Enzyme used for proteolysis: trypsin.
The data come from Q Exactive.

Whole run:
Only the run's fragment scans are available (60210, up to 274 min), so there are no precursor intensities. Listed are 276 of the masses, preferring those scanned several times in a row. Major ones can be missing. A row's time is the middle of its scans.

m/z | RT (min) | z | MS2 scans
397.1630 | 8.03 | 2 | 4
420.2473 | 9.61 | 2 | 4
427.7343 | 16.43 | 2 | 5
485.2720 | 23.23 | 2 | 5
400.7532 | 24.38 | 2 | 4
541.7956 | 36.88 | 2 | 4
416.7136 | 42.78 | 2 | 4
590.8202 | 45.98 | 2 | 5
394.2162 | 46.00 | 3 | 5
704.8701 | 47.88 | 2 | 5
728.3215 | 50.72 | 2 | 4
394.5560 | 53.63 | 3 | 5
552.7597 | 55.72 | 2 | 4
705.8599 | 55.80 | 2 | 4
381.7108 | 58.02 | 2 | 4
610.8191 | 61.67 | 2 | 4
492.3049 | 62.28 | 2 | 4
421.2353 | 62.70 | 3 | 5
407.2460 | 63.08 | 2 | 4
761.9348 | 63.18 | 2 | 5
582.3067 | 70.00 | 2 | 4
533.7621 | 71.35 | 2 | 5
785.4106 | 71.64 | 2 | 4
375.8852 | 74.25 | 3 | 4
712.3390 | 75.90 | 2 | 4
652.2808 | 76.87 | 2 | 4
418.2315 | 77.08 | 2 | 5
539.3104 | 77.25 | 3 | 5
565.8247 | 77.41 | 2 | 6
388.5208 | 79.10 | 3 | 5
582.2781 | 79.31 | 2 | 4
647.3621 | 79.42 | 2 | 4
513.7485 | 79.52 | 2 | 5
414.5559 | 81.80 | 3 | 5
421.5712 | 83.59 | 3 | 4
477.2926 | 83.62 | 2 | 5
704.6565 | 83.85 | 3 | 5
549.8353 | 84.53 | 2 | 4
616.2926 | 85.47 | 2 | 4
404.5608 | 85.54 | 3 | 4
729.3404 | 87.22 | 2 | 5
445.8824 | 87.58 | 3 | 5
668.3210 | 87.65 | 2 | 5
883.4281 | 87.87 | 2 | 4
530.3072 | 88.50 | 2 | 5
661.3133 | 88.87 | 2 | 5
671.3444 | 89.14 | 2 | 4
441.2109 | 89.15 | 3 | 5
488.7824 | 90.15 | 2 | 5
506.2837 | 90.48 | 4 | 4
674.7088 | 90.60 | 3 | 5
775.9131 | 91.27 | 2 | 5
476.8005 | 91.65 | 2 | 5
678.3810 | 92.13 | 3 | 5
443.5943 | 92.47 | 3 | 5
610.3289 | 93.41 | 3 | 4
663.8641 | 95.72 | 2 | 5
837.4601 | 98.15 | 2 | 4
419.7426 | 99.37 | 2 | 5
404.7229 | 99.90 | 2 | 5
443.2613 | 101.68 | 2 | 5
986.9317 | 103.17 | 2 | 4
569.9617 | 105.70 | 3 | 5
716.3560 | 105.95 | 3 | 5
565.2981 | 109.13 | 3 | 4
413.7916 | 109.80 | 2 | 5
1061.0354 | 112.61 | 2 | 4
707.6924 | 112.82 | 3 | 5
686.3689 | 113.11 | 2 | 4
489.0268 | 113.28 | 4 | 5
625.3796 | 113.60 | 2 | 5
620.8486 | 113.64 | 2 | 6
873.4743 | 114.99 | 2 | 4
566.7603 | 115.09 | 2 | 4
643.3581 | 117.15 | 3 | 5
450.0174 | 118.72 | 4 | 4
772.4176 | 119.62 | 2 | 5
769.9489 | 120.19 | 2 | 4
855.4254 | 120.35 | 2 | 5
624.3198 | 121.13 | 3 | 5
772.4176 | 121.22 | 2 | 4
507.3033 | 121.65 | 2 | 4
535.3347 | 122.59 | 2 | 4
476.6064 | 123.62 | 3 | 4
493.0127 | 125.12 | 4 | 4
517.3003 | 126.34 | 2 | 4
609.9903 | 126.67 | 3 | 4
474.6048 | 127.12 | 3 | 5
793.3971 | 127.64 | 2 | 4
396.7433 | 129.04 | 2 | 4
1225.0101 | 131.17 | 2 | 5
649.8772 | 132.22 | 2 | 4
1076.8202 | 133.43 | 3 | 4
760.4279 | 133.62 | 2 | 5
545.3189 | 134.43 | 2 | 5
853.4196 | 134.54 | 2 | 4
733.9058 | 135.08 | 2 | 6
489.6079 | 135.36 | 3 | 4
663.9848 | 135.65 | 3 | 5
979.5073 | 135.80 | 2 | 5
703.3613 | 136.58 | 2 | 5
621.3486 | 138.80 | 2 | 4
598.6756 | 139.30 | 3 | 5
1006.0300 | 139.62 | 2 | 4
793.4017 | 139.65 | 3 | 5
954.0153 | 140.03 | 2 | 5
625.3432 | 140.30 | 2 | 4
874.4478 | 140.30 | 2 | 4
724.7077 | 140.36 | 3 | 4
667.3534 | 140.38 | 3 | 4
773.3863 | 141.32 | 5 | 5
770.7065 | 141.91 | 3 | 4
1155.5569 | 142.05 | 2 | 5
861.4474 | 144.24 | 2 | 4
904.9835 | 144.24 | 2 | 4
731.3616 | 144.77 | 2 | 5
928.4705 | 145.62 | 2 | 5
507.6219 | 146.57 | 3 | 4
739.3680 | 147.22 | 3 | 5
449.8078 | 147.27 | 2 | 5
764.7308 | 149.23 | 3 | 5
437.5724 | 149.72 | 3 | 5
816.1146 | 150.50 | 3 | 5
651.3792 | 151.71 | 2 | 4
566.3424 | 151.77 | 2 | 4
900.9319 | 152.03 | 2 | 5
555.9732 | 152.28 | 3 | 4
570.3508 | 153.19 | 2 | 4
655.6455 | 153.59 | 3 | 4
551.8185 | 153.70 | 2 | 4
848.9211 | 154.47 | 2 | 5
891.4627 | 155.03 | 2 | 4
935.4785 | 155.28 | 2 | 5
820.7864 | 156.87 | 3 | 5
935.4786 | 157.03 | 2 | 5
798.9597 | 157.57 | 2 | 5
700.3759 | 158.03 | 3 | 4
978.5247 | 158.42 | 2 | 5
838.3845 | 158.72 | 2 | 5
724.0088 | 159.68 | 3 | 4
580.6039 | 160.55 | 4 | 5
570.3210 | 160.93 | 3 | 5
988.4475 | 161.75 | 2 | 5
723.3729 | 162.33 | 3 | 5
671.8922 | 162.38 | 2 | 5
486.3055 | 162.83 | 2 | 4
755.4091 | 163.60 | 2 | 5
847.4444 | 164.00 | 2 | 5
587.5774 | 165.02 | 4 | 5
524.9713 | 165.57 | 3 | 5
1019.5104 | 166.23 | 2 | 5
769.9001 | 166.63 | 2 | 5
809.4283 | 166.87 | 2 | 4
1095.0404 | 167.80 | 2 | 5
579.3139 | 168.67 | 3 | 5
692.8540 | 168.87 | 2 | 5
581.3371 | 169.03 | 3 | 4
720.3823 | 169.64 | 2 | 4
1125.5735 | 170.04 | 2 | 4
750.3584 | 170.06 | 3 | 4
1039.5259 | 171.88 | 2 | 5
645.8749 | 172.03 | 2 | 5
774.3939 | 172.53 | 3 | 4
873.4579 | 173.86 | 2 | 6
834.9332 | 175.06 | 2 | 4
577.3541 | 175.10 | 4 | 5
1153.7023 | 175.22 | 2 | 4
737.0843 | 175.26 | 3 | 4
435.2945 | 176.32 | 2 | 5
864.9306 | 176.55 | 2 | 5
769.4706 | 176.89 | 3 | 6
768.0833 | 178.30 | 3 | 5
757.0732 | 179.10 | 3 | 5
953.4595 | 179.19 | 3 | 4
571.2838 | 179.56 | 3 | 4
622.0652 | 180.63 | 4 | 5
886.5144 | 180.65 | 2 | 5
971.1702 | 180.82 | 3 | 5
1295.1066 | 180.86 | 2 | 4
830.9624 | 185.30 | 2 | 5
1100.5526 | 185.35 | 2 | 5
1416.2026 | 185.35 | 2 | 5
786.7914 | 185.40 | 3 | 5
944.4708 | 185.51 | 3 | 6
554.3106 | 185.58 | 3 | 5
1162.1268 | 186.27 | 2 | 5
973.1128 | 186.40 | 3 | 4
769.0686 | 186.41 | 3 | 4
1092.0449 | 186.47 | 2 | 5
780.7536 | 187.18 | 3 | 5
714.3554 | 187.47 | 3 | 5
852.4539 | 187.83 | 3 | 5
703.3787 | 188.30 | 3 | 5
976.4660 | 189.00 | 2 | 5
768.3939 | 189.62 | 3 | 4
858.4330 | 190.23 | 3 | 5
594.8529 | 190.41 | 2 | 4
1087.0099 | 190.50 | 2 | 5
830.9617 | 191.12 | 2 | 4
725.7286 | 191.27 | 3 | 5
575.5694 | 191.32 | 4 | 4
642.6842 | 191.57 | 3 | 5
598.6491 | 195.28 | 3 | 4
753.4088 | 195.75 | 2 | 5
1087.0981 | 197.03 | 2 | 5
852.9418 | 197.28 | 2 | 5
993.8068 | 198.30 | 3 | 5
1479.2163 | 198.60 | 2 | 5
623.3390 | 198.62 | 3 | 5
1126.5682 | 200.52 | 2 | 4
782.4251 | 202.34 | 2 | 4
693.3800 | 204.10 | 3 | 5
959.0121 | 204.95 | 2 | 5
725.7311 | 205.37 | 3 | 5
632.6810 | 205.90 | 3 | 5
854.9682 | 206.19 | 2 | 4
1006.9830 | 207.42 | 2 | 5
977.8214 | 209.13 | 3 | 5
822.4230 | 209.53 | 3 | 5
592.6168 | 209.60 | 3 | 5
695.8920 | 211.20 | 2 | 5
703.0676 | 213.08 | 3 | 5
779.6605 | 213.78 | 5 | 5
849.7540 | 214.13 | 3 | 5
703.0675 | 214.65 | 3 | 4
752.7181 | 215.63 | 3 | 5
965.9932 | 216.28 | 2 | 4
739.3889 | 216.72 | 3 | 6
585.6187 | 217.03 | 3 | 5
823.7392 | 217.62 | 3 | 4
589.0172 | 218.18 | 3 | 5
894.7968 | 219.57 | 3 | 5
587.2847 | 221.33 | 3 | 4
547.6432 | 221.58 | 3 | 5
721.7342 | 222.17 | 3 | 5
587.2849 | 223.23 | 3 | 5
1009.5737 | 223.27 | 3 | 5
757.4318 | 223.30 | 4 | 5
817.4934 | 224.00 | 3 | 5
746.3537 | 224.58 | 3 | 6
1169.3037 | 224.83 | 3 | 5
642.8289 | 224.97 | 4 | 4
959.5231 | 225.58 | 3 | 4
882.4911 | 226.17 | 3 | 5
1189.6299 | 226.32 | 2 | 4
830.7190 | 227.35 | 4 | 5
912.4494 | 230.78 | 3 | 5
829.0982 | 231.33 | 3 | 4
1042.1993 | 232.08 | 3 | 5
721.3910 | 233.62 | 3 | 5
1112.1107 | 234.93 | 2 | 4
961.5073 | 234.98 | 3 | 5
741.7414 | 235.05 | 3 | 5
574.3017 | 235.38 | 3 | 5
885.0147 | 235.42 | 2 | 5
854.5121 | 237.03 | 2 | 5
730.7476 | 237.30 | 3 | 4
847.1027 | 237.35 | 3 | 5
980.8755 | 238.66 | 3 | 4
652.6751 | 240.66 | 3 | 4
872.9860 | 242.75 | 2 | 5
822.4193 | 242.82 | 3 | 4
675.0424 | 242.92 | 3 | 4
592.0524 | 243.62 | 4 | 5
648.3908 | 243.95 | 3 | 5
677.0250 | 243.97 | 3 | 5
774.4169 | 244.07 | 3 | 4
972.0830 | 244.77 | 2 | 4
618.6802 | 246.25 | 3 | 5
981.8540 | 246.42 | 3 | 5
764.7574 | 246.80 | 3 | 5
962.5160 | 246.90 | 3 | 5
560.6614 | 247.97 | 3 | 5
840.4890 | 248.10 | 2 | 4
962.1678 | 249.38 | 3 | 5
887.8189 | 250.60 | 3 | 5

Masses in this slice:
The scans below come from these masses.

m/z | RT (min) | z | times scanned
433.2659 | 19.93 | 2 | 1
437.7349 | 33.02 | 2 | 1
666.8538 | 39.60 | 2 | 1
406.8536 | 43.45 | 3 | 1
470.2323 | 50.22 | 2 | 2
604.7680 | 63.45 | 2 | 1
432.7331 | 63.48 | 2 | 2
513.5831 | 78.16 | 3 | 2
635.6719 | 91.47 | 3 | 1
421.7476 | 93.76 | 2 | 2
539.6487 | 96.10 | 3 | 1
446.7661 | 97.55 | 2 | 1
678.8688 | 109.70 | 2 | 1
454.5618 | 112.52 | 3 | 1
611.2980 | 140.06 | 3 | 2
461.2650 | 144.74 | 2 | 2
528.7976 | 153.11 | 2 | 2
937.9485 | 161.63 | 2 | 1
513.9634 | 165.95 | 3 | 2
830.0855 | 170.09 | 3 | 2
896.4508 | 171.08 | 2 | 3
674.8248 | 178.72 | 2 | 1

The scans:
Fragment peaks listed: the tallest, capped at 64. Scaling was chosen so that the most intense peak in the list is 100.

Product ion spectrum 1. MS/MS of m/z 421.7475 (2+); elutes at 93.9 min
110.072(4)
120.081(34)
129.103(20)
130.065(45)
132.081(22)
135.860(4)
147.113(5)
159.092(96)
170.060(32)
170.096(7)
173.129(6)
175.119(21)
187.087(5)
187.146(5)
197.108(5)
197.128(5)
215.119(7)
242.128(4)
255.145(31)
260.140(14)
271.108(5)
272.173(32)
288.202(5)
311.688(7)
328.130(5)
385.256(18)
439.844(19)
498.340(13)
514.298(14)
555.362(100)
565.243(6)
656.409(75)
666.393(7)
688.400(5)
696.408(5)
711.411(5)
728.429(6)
Identified fragments:
ion	m/z
y1 +R	175.119
y2 +P	272.173
y3 +L	385.256
y4 +L	498.340
y5 +G	555.362
y6 +T	656.409
y2-NH3	255.145
a2	260.140
imm(W)	159.092
Sequences that fit: {"WTGLLPR": "99%"}

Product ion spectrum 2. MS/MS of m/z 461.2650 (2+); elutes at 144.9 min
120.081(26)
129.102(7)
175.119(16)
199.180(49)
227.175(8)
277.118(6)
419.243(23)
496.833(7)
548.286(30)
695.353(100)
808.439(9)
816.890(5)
Identified fragments:
ion	m/z
y1 +R	175.119
y3 +ML	419.243
y4 +E	548.286
y5 +F	695.353
y6 +L	808.439
b2 +LL	227.175
a2	199.180
FE internal	277.118
imm(F)	120.081
Sequences that fit: {"LLFEMLR": "99%"}

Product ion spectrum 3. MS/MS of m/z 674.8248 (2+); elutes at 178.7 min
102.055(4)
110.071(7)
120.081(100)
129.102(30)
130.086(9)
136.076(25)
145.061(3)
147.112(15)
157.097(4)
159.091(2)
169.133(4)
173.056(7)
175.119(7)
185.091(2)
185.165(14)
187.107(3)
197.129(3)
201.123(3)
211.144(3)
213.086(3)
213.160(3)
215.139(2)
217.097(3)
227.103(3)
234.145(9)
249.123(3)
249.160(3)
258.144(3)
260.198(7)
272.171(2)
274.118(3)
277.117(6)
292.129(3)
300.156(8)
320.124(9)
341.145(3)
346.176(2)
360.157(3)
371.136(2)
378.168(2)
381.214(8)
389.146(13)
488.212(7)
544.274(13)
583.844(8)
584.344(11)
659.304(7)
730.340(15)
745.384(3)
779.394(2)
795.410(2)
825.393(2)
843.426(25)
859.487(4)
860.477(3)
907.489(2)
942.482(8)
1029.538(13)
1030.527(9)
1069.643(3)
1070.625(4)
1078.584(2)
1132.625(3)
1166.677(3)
Identified fragments: none
Sequences that fit: unidentified

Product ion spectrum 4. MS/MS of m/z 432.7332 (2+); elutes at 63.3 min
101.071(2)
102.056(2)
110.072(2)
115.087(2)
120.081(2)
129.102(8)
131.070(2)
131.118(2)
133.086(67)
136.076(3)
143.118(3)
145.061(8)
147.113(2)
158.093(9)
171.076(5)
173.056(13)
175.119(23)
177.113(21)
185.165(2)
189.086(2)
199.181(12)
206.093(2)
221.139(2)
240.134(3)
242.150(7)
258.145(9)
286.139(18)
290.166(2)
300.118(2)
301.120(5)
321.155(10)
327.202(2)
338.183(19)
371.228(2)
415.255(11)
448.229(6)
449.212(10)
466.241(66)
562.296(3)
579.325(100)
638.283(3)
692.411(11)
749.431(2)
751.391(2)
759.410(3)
Identified fragments:
ion	m/z
y1 +R	175.119
y2 +Y	338.183
y3 +Q	466.241
y4 +I	579.325
y4++	290.166
y5 +L	692.411
y6 +G	749.431
b2 +DG	173.056
b3 +L	286.139
y1-NH3	158.093
y2-NH3	321.155
y3-H2O	448.229
y3-NH3	449.212
y4-NH3	562.296
a2	145.061
a3	258.145
IQ internal	242.150
imm(Q)	101.071
imm(Y)	136.076
Sequences that fit: {"DGLIQYR": "99%"}

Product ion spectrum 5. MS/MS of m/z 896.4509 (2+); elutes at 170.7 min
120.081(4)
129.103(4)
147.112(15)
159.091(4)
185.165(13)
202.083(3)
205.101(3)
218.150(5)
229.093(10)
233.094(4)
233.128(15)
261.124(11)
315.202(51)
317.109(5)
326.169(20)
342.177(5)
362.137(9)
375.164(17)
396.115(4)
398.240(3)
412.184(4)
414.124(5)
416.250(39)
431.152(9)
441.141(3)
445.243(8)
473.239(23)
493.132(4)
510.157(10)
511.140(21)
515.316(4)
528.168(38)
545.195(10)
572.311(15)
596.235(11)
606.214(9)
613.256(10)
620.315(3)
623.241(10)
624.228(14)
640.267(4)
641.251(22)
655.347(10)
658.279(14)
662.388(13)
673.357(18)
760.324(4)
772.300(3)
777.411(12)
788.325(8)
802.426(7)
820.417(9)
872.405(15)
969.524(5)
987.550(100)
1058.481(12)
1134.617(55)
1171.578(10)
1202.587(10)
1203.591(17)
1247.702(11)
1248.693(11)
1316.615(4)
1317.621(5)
Identified fragments: none
Sequences that fit: no confident match

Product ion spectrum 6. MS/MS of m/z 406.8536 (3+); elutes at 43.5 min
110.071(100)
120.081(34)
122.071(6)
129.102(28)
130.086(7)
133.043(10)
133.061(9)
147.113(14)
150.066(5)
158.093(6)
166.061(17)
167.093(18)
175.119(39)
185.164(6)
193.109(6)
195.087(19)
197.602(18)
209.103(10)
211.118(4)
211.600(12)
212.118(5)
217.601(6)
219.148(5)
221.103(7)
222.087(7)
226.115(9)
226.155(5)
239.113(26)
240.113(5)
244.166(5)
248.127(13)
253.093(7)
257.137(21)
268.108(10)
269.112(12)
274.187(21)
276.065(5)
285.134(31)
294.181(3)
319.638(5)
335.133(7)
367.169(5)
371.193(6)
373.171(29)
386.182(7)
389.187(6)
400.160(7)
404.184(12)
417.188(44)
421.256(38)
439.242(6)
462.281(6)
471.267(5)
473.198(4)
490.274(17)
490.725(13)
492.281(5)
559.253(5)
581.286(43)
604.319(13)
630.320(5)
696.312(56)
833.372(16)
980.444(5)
Identified fragments:
ion	m/z
y1 +R	175.119
y2 +V	274.187
y3 +F	421.256
y4 +C(+57.02)	581.286
y5 +D	696.312
y6 +H	833.372
y6++	417.188
y7 +F	980.444
y7++	490.725
y8++ +H	559.253
y8+++	373.171
b2 +TH	239.113
b3 +F	386.182
b5++ +HD	319.638
y1-NH3	158.093
b2-H2O	221.103
a2	211.118
HD internal	253.093
HF-CO internal	257.137
DC(+57.02) internal	276.065
HF internal	285.134
FHD internal	400.160
imm(H)	110.071
imm(F)	120.081
imm(C(cam))	133.043
Sequences that fit: {"THFHDC(+57.02)FVR": "99%"}

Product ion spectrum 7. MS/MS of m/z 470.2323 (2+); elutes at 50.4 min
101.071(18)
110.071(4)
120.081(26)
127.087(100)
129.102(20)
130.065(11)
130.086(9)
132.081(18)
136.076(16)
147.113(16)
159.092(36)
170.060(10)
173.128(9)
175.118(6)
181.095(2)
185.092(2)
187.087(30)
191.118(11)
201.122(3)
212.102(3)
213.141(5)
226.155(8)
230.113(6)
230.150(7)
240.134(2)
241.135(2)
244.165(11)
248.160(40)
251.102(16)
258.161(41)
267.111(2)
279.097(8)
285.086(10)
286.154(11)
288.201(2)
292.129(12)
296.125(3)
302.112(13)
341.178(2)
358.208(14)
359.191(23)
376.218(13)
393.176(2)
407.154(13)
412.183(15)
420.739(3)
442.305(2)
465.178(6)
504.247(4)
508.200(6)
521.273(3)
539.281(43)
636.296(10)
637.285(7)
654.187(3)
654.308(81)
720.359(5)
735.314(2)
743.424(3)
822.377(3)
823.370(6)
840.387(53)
Identified fragments:
ion	m/z
y1 +K	147.113
y2 +T	248.160
y3 +Q	376.218
y4 +Y	539.281
y5 +D	654.308
y6 +W	840.387
b2 +VW	286.154
y1-H2O	129.102
y1-NH3	130.086
y2-H2O	230.150
y3-H2O	358.208
y3-NH3	359.191
y4-H2O	521.273
y5-H2O	636.296
y5-NH3	637.285
y6-H2O	822.377
y6-NH3++	412.183
a2	258.161
QT-H2O internal	212.102
QT internal	230.113
DY-CO internal	251.102
DY internal	279.097
YQ internal	292.129
WD internal	302.112
YQT internal	393.176
DYQ internal	407.154
WDY internal	465.178
DYQT internal	508.200
imm(Q)	101.071
imm(Y)	136.076
imm(W)	159.092
Sequences that fit: {"VWDYQTK": "99%"}

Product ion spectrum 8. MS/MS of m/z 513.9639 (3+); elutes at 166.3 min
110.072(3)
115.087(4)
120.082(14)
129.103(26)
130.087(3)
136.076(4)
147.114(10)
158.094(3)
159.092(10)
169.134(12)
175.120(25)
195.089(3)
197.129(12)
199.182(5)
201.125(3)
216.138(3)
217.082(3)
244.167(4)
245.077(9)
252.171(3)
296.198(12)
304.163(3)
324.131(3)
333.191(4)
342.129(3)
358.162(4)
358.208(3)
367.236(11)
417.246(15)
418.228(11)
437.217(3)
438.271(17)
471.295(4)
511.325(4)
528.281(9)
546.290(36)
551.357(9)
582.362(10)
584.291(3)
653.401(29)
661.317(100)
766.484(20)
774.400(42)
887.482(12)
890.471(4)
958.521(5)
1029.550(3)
Identified fragments:
ion	m/z
y1 +R	175.120
y2 +E	304.163
y3 +L	417.246
y4 +E	546.290
y5 +D	661.317
y6 +I	774.400
y7 +L	887.482
y8 +A	958.521
b2 +SK	216.138
b6	582.362
b7 +A	653.401
b8 +L	766.484
y1-NH3	158.094
y4-H2O	528.281
DE-CO internal	217.082
DE internal	245.077
IDE internal	358.162
PAVV internal	367.236
PAVVA internal	438.271
PAVVAL internal	551.357
Sequences that fit: {"SKPAVVALIDELER": "98%"}

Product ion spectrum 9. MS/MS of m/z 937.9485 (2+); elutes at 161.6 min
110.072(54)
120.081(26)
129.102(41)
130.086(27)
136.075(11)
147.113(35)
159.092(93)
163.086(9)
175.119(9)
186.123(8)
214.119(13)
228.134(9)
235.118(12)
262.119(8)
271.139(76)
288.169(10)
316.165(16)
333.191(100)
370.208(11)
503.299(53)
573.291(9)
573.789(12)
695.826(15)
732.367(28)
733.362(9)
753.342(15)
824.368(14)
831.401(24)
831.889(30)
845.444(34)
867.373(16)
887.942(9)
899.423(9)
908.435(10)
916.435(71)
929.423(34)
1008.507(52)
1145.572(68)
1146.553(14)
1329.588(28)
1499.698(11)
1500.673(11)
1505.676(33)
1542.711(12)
Identified fragments:
ion	m/z
y1 +K	147.113
y2 +W	333.191
y4 +GL	503.299
y6 +ND	732.367
y7 +L	845.444
y8 +Y	1008.507
y9 +H	1145.572
y9++	573.291
y11++ +NM	695.826
y12 +D	1505.676
y12++	753.342
y14++ +GV	831.401
y15++ +I	887.942
b2 +(+43.01)-GI	214.119
b3 +G	271.139
b4 +V	370.208
b8	867.373
b14	1542.711
y1-H2O	129.102
y1-NH3	130.086
y2-NH3	316.165
a2	186.123
p-NH3++	929.423
LN internal	228.134
imm(H)	110.072
imm(Y)	136.075
imm(W)	159.092
y9++ isotope	573.789
Sequences that fit: {"(+43.01)-GIGVDNMHYLNDGLWK": "80%"}

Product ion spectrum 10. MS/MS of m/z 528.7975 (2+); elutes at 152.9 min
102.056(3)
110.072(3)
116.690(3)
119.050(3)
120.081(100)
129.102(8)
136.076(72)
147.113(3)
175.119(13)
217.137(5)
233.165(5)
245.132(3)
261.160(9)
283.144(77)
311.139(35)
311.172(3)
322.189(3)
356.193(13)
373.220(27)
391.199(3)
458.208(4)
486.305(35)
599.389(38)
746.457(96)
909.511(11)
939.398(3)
Identified fragments:
ion	m/z
y1 +R	175.119
y3 +PT	373.220
y4 +L	486.305
y5 +L	599.389
y6 +F	746.457
b2 +FY	311.139
b3 +F	458.208
y3-NH3	356.193
a2	283.144
FL-CO internal	233.165
FL internal	261.160
imm(F)	120.081
imm(Y)	136.076
Sequences that fit: {"FYFLLPTR": "99%"}

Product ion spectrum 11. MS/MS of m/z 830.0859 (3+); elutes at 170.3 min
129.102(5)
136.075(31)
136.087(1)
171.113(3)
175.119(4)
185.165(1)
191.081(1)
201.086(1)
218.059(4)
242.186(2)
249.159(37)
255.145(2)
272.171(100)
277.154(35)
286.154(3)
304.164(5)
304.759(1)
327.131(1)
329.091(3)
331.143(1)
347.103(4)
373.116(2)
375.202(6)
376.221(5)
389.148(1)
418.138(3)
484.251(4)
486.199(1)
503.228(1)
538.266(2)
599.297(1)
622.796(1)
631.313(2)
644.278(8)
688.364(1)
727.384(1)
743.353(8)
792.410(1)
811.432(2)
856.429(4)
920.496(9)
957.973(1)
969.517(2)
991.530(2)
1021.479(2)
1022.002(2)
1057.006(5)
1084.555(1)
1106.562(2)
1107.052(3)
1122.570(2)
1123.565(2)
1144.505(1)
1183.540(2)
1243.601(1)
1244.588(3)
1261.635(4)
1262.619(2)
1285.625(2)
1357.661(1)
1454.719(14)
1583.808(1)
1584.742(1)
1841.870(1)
Identified fragments:
ion	m/z
y1 +R	175.119
y2 +P	272.171
y4 +PD	484.251
y5 +C(+57.02)	644.278
y6 +V	743.353
y7 +L	856.429
y8 +L	969.517
y9 +D	1084.555
y10 +C(+57.02)	1244.588
y10++	622.796
y11 +L	1357.661
y12 +P	1454.719
b2 +YL	277.154
b3 +V	376.221
y2-NH3	255.145
a2	249.159
VA internal	171.113
GC(+57.02) internal	218.059
IK internal	242.186
GC(+57.02)I internal	331.143
C(+57.02)PD internal	373.116
LC(+57.02)D internal	389.148
PLC(+57.02)D internal	486.199
imm(Y)	136.075
Sequences that fit: {"YLVAQGC(+57.02)IKPLC(+57.02)DLLVC(+57.02)PDPR at M+1": "60%", "YMVEQGVVKPLC(+57.02)DLLVC(+57.02)PDPR": "30%"}
Different peptides fit this precursor.

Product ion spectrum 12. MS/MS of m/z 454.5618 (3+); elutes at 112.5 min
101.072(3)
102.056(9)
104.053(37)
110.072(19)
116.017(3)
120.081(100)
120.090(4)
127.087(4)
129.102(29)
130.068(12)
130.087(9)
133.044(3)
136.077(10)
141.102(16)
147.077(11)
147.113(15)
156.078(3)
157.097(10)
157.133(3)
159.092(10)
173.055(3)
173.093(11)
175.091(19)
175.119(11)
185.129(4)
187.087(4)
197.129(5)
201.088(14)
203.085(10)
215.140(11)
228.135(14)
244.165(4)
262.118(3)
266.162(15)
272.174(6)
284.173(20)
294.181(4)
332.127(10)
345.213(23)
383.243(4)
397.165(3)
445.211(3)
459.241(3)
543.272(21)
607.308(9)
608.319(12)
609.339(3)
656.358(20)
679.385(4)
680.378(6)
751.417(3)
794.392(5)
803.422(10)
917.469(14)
Identified fragments:
ion	m/z
y1 +K	147.113
y2 +H	284.173
y3 +V	383.243
y4 +C(+57.02)	543.272
y5 +L	656.358
y6 +F	803.422
y7 +N	917.469
y7++	459.241
b2 +MA	203.085
b3 +E	332.127
b4 +I	445.211
y1-H2O	129.102
y1-NH3	130.087
y2-H2O	266.162
y10-NH3++	607.308
a2	175.091
AE-CO internal	173.093
AE internal	201.088
IN internal	228.135
NF internal	262.118
C(+57.02)VH internal	397.165
imm(E)	102.056
imm(M)	104.053
imm(H)	110.072
imm(F)	120.081
imm(C(cam))	133.044
Sequences that fit: {"MAEINFLC(+57.02)VHK": "99%"}

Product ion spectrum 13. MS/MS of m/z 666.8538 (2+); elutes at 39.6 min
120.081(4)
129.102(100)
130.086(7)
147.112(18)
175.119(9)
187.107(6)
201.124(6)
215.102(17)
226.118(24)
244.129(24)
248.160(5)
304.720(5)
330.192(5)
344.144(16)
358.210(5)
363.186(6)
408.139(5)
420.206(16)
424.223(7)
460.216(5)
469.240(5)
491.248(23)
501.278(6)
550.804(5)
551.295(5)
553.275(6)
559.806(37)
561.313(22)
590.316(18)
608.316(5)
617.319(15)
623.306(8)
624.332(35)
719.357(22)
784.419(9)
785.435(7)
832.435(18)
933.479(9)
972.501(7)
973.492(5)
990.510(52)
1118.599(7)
Identified fragments:
ion	m/z
y1 +K	147.112
y3 +TD	363.186
y4 +G	420.206
y5 +A	491.248
y6 +V	590.316
y7 +E	719.357
y8 +I	832.435
y9 +T	933.479
y10 +G	990.510
y11 +K	1118.599
y11++	559.806
y12++ +D	617.319
b2 +VD	215.102
y1-H2O	129.102
y1-NH3	130.086
y2-H2O	244.129
y10-H2O	972.501
y10-NH3	973.492
y11-H2O++	550.804
y11-NH3++	551.295
y12-H2O++	608.316
a2	187.107
Sequences that fit: {"VDKGTIEVAGTDK": "99%"}

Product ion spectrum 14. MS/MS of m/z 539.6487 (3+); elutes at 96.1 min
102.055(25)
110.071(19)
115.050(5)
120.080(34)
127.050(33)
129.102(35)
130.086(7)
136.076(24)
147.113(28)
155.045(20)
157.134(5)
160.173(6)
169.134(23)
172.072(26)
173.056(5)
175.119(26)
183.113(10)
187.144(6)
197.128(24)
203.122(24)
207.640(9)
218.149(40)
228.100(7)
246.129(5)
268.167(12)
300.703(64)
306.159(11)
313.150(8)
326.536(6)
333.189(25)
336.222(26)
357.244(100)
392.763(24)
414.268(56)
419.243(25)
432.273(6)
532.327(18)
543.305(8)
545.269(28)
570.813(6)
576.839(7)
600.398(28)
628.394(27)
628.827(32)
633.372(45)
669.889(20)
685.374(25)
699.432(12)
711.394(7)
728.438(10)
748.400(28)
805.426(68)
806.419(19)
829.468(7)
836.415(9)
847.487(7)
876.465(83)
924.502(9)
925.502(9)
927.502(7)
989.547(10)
Identified fragments:
ion	m/z
y1 +R	175.119
y2 +M	306.159
y3 +I	419.243
y4 +L	532.327
y5 +T	633.372
y6 +D	748.400
y7 +G	805.426
y8 +A	876.465
y9 +I	989.547
b3 +FRK	432.273
b5 +PV	628.394
b10++	543.305
b3-H2O	414.268
a5	600.398
imm(F)	120.080
Sequences that fit: {"FRKPVIAGDTLIMR": "99%"}

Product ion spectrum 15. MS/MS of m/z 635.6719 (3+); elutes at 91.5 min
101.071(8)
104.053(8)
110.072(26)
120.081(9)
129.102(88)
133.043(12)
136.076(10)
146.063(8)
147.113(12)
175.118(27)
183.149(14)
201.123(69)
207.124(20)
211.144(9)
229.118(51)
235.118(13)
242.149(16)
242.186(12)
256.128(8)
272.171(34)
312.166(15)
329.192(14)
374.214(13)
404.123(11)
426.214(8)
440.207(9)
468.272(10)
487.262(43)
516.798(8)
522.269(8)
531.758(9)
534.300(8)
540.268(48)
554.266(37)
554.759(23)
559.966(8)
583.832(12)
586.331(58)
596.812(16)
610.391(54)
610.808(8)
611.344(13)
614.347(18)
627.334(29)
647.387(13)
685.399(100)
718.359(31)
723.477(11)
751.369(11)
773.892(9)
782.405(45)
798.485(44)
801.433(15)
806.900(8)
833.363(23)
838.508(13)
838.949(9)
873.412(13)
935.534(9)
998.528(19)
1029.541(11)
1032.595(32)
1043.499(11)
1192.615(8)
Identified fragments:
ion	m/z
y1 +R	175.118
y3 +PG	329.192
y5 +GT	487.262
y6 +V	586.331
y7 +V	685.399
y8 +I	798.485
y9 +H	935.534
y9++	468.272
y10 +P	1032.595
y10++	516.798
y11 +C(+57.02)	1192.615
y11++	596.812
y13++ +NE	718.359
y14++ +K	782.405
y15++ +L	838.949
b2 +DL	229.118
b7	873.412
b9++ +PH	554.266
b10++ +I	610.808
y3-NH3	312.166
y14-NH3++	773.892
a2	201.123
PH-CO internal	207.124
PH internal	235.118
LK internal	242.186
GTP internal	256.128
NEC(+57.02) internal	404.123
imm(H)	110.072
imm(C(cam))	133.043
Sequences that fit: {"DLLKNEC(+57.02)PHIVVGTPGR": "99%"}

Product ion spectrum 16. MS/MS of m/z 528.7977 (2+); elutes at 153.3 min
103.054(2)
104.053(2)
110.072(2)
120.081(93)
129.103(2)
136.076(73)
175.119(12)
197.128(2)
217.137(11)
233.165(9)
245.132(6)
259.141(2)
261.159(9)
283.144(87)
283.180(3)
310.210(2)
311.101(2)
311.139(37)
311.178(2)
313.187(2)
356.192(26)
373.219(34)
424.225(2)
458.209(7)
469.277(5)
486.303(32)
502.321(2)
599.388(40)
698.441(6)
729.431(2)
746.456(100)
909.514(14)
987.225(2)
The same precursor as scan 10 and at about the same time. The peaks in common include that scan's b2, b3, y1, y3, y4, y5 and y6.
Identified fragments:
ion	m/z
y1 +R	175.119
y3 +PT	373.219
y4 +L	486.303
y5 +L	599.388
y6 +F	746.456
y7 +Y	909.514
b2 +FY	311.139
b3 +F	458.209
y2-NH3	259.141
y3-NH3	356.192
y4-NH3	469.277
y6-NH3	729.431
a2	283.144
FL-CO internal	233.165
FL internal	261.159
YFL internal	424.225
imm(F)	120.081
imm(Y)	136.076
Sequences that fit: {"FYFLLPTR": "99%"}

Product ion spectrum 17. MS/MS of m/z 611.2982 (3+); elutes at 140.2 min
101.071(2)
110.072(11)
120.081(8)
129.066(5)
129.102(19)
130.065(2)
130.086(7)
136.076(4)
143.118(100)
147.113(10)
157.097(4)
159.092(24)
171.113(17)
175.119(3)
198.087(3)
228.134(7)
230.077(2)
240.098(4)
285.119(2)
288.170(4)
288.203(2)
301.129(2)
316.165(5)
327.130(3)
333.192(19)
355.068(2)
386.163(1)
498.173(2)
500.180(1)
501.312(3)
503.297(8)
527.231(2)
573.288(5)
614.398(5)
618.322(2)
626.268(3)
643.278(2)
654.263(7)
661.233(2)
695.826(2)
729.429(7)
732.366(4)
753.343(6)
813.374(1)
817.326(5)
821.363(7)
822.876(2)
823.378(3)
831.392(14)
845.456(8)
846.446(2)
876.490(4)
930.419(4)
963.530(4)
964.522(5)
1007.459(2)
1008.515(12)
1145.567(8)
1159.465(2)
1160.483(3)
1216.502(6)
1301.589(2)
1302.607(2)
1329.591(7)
Identified fragments:
ion	m/z
y1 +K	147.113
y2 +W	333.192
y4 +GL	503.297
y5 +D	618.322
y6 +N	732.366
y7 +L	845.456
y8 +Y	1008.515
y9 +H	1145.567
y9++	573.288
y11++ +NM	695.826
y12++ +D	753.343
y14++ +GV	831.392
b2 +GI	171.113
b3 +G	228.134
b12	1329.591
y1-H2O	129.102
y1-NH3	130.086
y2-NH3	316.165
y14-NH3++	822.876
a2	143.118
a12	1301.589
GV internal	157.097
DN internal	230.077
HY internal	301.129
GVDN internal	386.163
DNMH internal	498.173
imm(H)	110.072
imm(Y)	136.076
imm(W)	159.092
y14-NH3++ isotope	823.378
Sequences that fit: {"GIGVDNMHYLNDGLWK": "99%"}

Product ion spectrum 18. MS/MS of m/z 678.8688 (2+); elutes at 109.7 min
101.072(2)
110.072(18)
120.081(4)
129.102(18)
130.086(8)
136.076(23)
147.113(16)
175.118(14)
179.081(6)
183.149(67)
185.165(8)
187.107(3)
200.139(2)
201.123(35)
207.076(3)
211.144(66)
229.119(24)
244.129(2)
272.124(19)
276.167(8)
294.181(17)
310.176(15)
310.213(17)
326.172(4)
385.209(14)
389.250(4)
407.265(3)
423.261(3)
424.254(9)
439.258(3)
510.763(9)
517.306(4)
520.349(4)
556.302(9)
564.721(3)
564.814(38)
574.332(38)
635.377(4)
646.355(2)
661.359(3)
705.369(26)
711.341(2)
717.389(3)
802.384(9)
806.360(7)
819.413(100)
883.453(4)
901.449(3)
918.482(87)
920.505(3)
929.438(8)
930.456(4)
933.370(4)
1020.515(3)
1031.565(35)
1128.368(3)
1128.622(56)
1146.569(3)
Identified fragments:
ion	m/z
y1 +R	175.118
y2 +T	276.167
y3 +I	389.250
y4 +Q	517.306
y5 +G	574.332
y6 +M	705.369
y7 +N	819.413
y8 +V	918.482
y9 +L	1031.565
y10 +P	1128.622
y10++	564.814
b2 +VE	229.119
b3 +P	326.172
b4 +L	439.258
y7-NH3	802.384
y8-NH3	901.449
y10-NH3++	556.302
a2	201.123
PL-CO internal	183.149
PL internal	211.144
PLV internal	310.213
PLVN internal	424.254
imm(Q)	101.072
Sequences that fit: {"VEPLVNMGQITR": "99%"}

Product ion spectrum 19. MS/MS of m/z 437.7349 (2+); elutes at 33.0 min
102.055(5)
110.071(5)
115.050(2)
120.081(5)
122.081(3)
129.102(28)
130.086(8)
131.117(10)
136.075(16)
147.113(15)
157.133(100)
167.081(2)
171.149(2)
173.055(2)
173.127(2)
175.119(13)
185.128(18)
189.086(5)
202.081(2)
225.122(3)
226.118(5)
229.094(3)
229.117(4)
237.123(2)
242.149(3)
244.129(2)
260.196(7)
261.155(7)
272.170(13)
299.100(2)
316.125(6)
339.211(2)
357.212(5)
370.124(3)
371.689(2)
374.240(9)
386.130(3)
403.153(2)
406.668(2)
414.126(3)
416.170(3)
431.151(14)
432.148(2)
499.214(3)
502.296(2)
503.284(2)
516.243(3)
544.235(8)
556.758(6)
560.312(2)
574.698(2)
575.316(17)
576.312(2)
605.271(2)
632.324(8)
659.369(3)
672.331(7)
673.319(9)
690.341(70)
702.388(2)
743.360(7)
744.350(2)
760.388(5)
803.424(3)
Identified fragments:
ion	m/z
y1 +K	147.113
y2 +L	260.196
y3 +N	374.240
y5 +SN	575.316
y6 +D	690.341
y7 +L	803.424
b2 +AL	185.128
y1-H2O	129.102
y1-NH3	130.086
y3-NH3	357.212
y6-H2O	672.331
y6-NH3	673.319
a2	157.133
SN internal	202.081
NN internal	229.094
LD internal	229.117
SNN internal	316.125
DSNN internal	431.151
Sequences that fit: {"ALDSNNLK": "85%", "AIDSNNLK": "10%"}
I/L variants: identical fragment masses.

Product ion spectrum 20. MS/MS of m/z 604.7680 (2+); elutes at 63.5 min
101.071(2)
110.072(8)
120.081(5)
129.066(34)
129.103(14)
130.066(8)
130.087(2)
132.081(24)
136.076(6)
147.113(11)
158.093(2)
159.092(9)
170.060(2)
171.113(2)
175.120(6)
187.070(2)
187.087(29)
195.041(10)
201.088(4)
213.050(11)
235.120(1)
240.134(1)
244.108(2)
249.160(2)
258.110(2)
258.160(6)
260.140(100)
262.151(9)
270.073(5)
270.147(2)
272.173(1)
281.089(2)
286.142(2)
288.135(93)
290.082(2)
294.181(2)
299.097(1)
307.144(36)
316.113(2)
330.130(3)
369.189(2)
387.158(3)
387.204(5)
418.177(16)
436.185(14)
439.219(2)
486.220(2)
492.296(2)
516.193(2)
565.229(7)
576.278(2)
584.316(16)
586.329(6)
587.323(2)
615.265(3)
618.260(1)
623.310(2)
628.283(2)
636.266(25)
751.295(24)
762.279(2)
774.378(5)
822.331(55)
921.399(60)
Identified fragments:
ion	m/z
y1 +K	147.113
y2 +C(+57.02)	307.144
y3 +E	436.185
y4 +E	565.229
y5 +A	636.266
y6 +D	751.295
y7 +A	822.331
y8 +V	921.399
b2 +TW	288.135
b3 +V	387.204
y1-H2O	129.103
y1-NH3	130.087
y3-H2O	418.177
y5-H2O	618.260
b3-H2O	369.189
a2	260.140
VA internal	171.113
AD internal	187.070
AE internal	201.088
ADA internal	258.110
VAD internal	286.142
EC(+57.02) internal	290.082
DAE internal	316.113
AEE internal	330.130
imm(W)	159.092
Sequences that fit: {"TWVADAEEC(+57.02)K": "99%"}

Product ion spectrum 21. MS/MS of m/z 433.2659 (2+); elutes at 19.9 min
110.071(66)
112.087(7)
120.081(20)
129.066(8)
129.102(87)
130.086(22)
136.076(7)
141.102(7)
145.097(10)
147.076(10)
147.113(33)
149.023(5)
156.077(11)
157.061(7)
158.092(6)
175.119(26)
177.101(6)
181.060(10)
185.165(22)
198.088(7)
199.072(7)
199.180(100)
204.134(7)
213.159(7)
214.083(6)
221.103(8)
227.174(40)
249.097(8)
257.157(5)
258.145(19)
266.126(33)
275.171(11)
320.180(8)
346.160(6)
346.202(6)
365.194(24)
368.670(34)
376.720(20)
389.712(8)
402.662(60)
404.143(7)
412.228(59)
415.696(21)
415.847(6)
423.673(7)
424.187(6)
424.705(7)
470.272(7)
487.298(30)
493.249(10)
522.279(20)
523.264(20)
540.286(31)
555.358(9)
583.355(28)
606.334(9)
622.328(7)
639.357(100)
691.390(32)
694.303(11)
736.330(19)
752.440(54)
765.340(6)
Identified fragments:
ion	m/z
y1 +K	147.113
y2 +Q	275.171
y3 +H	412.228
y4 +Q	540.286
y5 +V	639.357
y5++	320.180
y6 +L	752.440
y6++	376.720
b2 +IL	227.174
y1-H2O	129.102
y1-NH3	130.086
y2-H2O	257.157
y2-NH3	258.145
y4-H2O	522.279
y4-NH3	523.264
y5-NH3	622.328
a2	199.180
LV-CO internal	185.165
LV internal	213.159
VQH internal	365.194
VQHQ internal	493.249
imm(H)	110.071
Sequences that fit: {"ILVQHQK": "99%"}

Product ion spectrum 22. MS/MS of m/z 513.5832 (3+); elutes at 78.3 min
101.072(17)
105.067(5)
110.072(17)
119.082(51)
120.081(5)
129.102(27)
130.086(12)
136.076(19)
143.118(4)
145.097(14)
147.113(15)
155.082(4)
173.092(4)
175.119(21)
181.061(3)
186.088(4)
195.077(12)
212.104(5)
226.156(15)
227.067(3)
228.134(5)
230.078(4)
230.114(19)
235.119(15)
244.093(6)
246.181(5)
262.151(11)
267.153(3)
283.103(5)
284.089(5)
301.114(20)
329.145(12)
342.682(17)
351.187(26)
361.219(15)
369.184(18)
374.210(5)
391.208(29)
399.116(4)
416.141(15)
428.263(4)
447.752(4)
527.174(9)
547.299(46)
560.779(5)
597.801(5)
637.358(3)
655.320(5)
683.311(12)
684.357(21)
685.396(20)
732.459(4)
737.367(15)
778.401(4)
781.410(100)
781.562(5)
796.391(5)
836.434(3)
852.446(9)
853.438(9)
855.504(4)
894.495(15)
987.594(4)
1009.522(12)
Identified fragments:
ion	m/z
y1 +R	175.119
y2 +S	262.151
y3 +V	361.219
y4 +W	547.299
y5 +H	684.357
y5++	342.682
y6 +P	781.410
y6++	391.208
y7 +L	894.495
y7++	447.752
y8 +D	1009.522
y10++ +GQ	597.801
y11++ +D	655.320
b2 +TQ	230.114
y9-NH3++	560.779
b2-H2O	212.104
GQ internal	186.088
PH internal	235.119
QD internal	244.093
QDG internal	301.114
DGQD internal	416.141
imm(Q)	101.072
imm(H)	110.072
Sequences that fit: {"TQDGQDLPHWVSR": "99%"}

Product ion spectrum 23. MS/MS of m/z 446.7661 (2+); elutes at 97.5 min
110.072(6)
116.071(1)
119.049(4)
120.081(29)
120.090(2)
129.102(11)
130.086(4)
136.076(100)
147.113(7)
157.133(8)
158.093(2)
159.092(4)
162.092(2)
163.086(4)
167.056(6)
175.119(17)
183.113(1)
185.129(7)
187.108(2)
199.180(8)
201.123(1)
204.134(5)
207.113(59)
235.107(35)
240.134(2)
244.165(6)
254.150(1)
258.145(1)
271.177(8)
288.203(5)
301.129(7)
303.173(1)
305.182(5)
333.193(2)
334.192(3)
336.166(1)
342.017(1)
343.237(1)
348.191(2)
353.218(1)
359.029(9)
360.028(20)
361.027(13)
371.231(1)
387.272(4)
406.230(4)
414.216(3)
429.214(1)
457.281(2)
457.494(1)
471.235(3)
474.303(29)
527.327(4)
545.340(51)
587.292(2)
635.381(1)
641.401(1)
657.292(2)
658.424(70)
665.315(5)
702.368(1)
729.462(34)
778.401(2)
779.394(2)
Identified fragments:
ion	m/z
y1 +R	175.119
y2 +L	288.203
y3 +V	387.272
y4 +S	474.303
y5 +A	545.340
y6 +L	658.424
y7 +A	729.462
b2 +YA	235.107
b3 +L	348.191
y1-NH3	158.093
y2-NH3	271.177
y4-NH3	457.281
y5-H2O	527.327
y6-NH3	641.401
a2	207.113
AL-CO internal	157.133
AL internal	185.129
SV internal	187.108
ASV-H2O internal	240.134
ASV internal	258.145
LASV internal	371.231
imm(Y)	136.076
Sequences that fit: {"YALASVLR": "99%"}
Probably mixed in: YHLGLSNFTTGK, charge 3, m/z 446.57; its peaks: y1 147.113, y2 204.134, b2 301.129, y3 305.182, y4 406.230, b3 414.216, b4 471.235

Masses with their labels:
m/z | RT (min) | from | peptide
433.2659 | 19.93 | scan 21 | ILVQHQK
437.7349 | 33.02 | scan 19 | ALDSNNLK
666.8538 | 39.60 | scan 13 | VDKGTIEVAGTDK
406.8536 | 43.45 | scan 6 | THFHDC(+57.02)FVR
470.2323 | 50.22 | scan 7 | VWDYQTK
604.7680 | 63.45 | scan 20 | TWVADAEEC(+57.02)K
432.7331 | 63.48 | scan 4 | DGLIQYR
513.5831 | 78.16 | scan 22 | TQDGQDLPHWVSR
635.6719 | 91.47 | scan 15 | DLLKNEC(+57.02)PHIVVGTPGR
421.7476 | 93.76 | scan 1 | WTGLLPR
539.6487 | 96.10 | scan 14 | FRKPVIAGDTLIMR
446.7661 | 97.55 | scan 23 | YALASVLR
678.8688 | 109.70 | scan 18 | VEPLVNMGQITR
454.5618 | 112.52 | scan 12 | MAEINFLC(+57.02)VHK
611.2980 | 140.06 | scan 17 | GIGVDNMHYLNDGLWK
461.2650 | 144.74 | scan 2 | LLFEMLR
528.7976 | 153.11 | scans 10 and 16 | FYFLLPTR
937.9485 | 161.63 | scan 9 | (+43.01)-GIGVDNMHYLNDGLWK (uncertain)
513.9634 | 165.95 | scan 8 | SKPAVVALIDELER
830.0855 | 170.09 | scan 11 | YLVAQGC(+57.02)IKPLC(+57.02)DLLVC(+57.02)PDPR at M+1 (uncertain)
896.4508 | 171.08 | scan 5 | no label
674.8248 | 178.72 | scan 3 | no label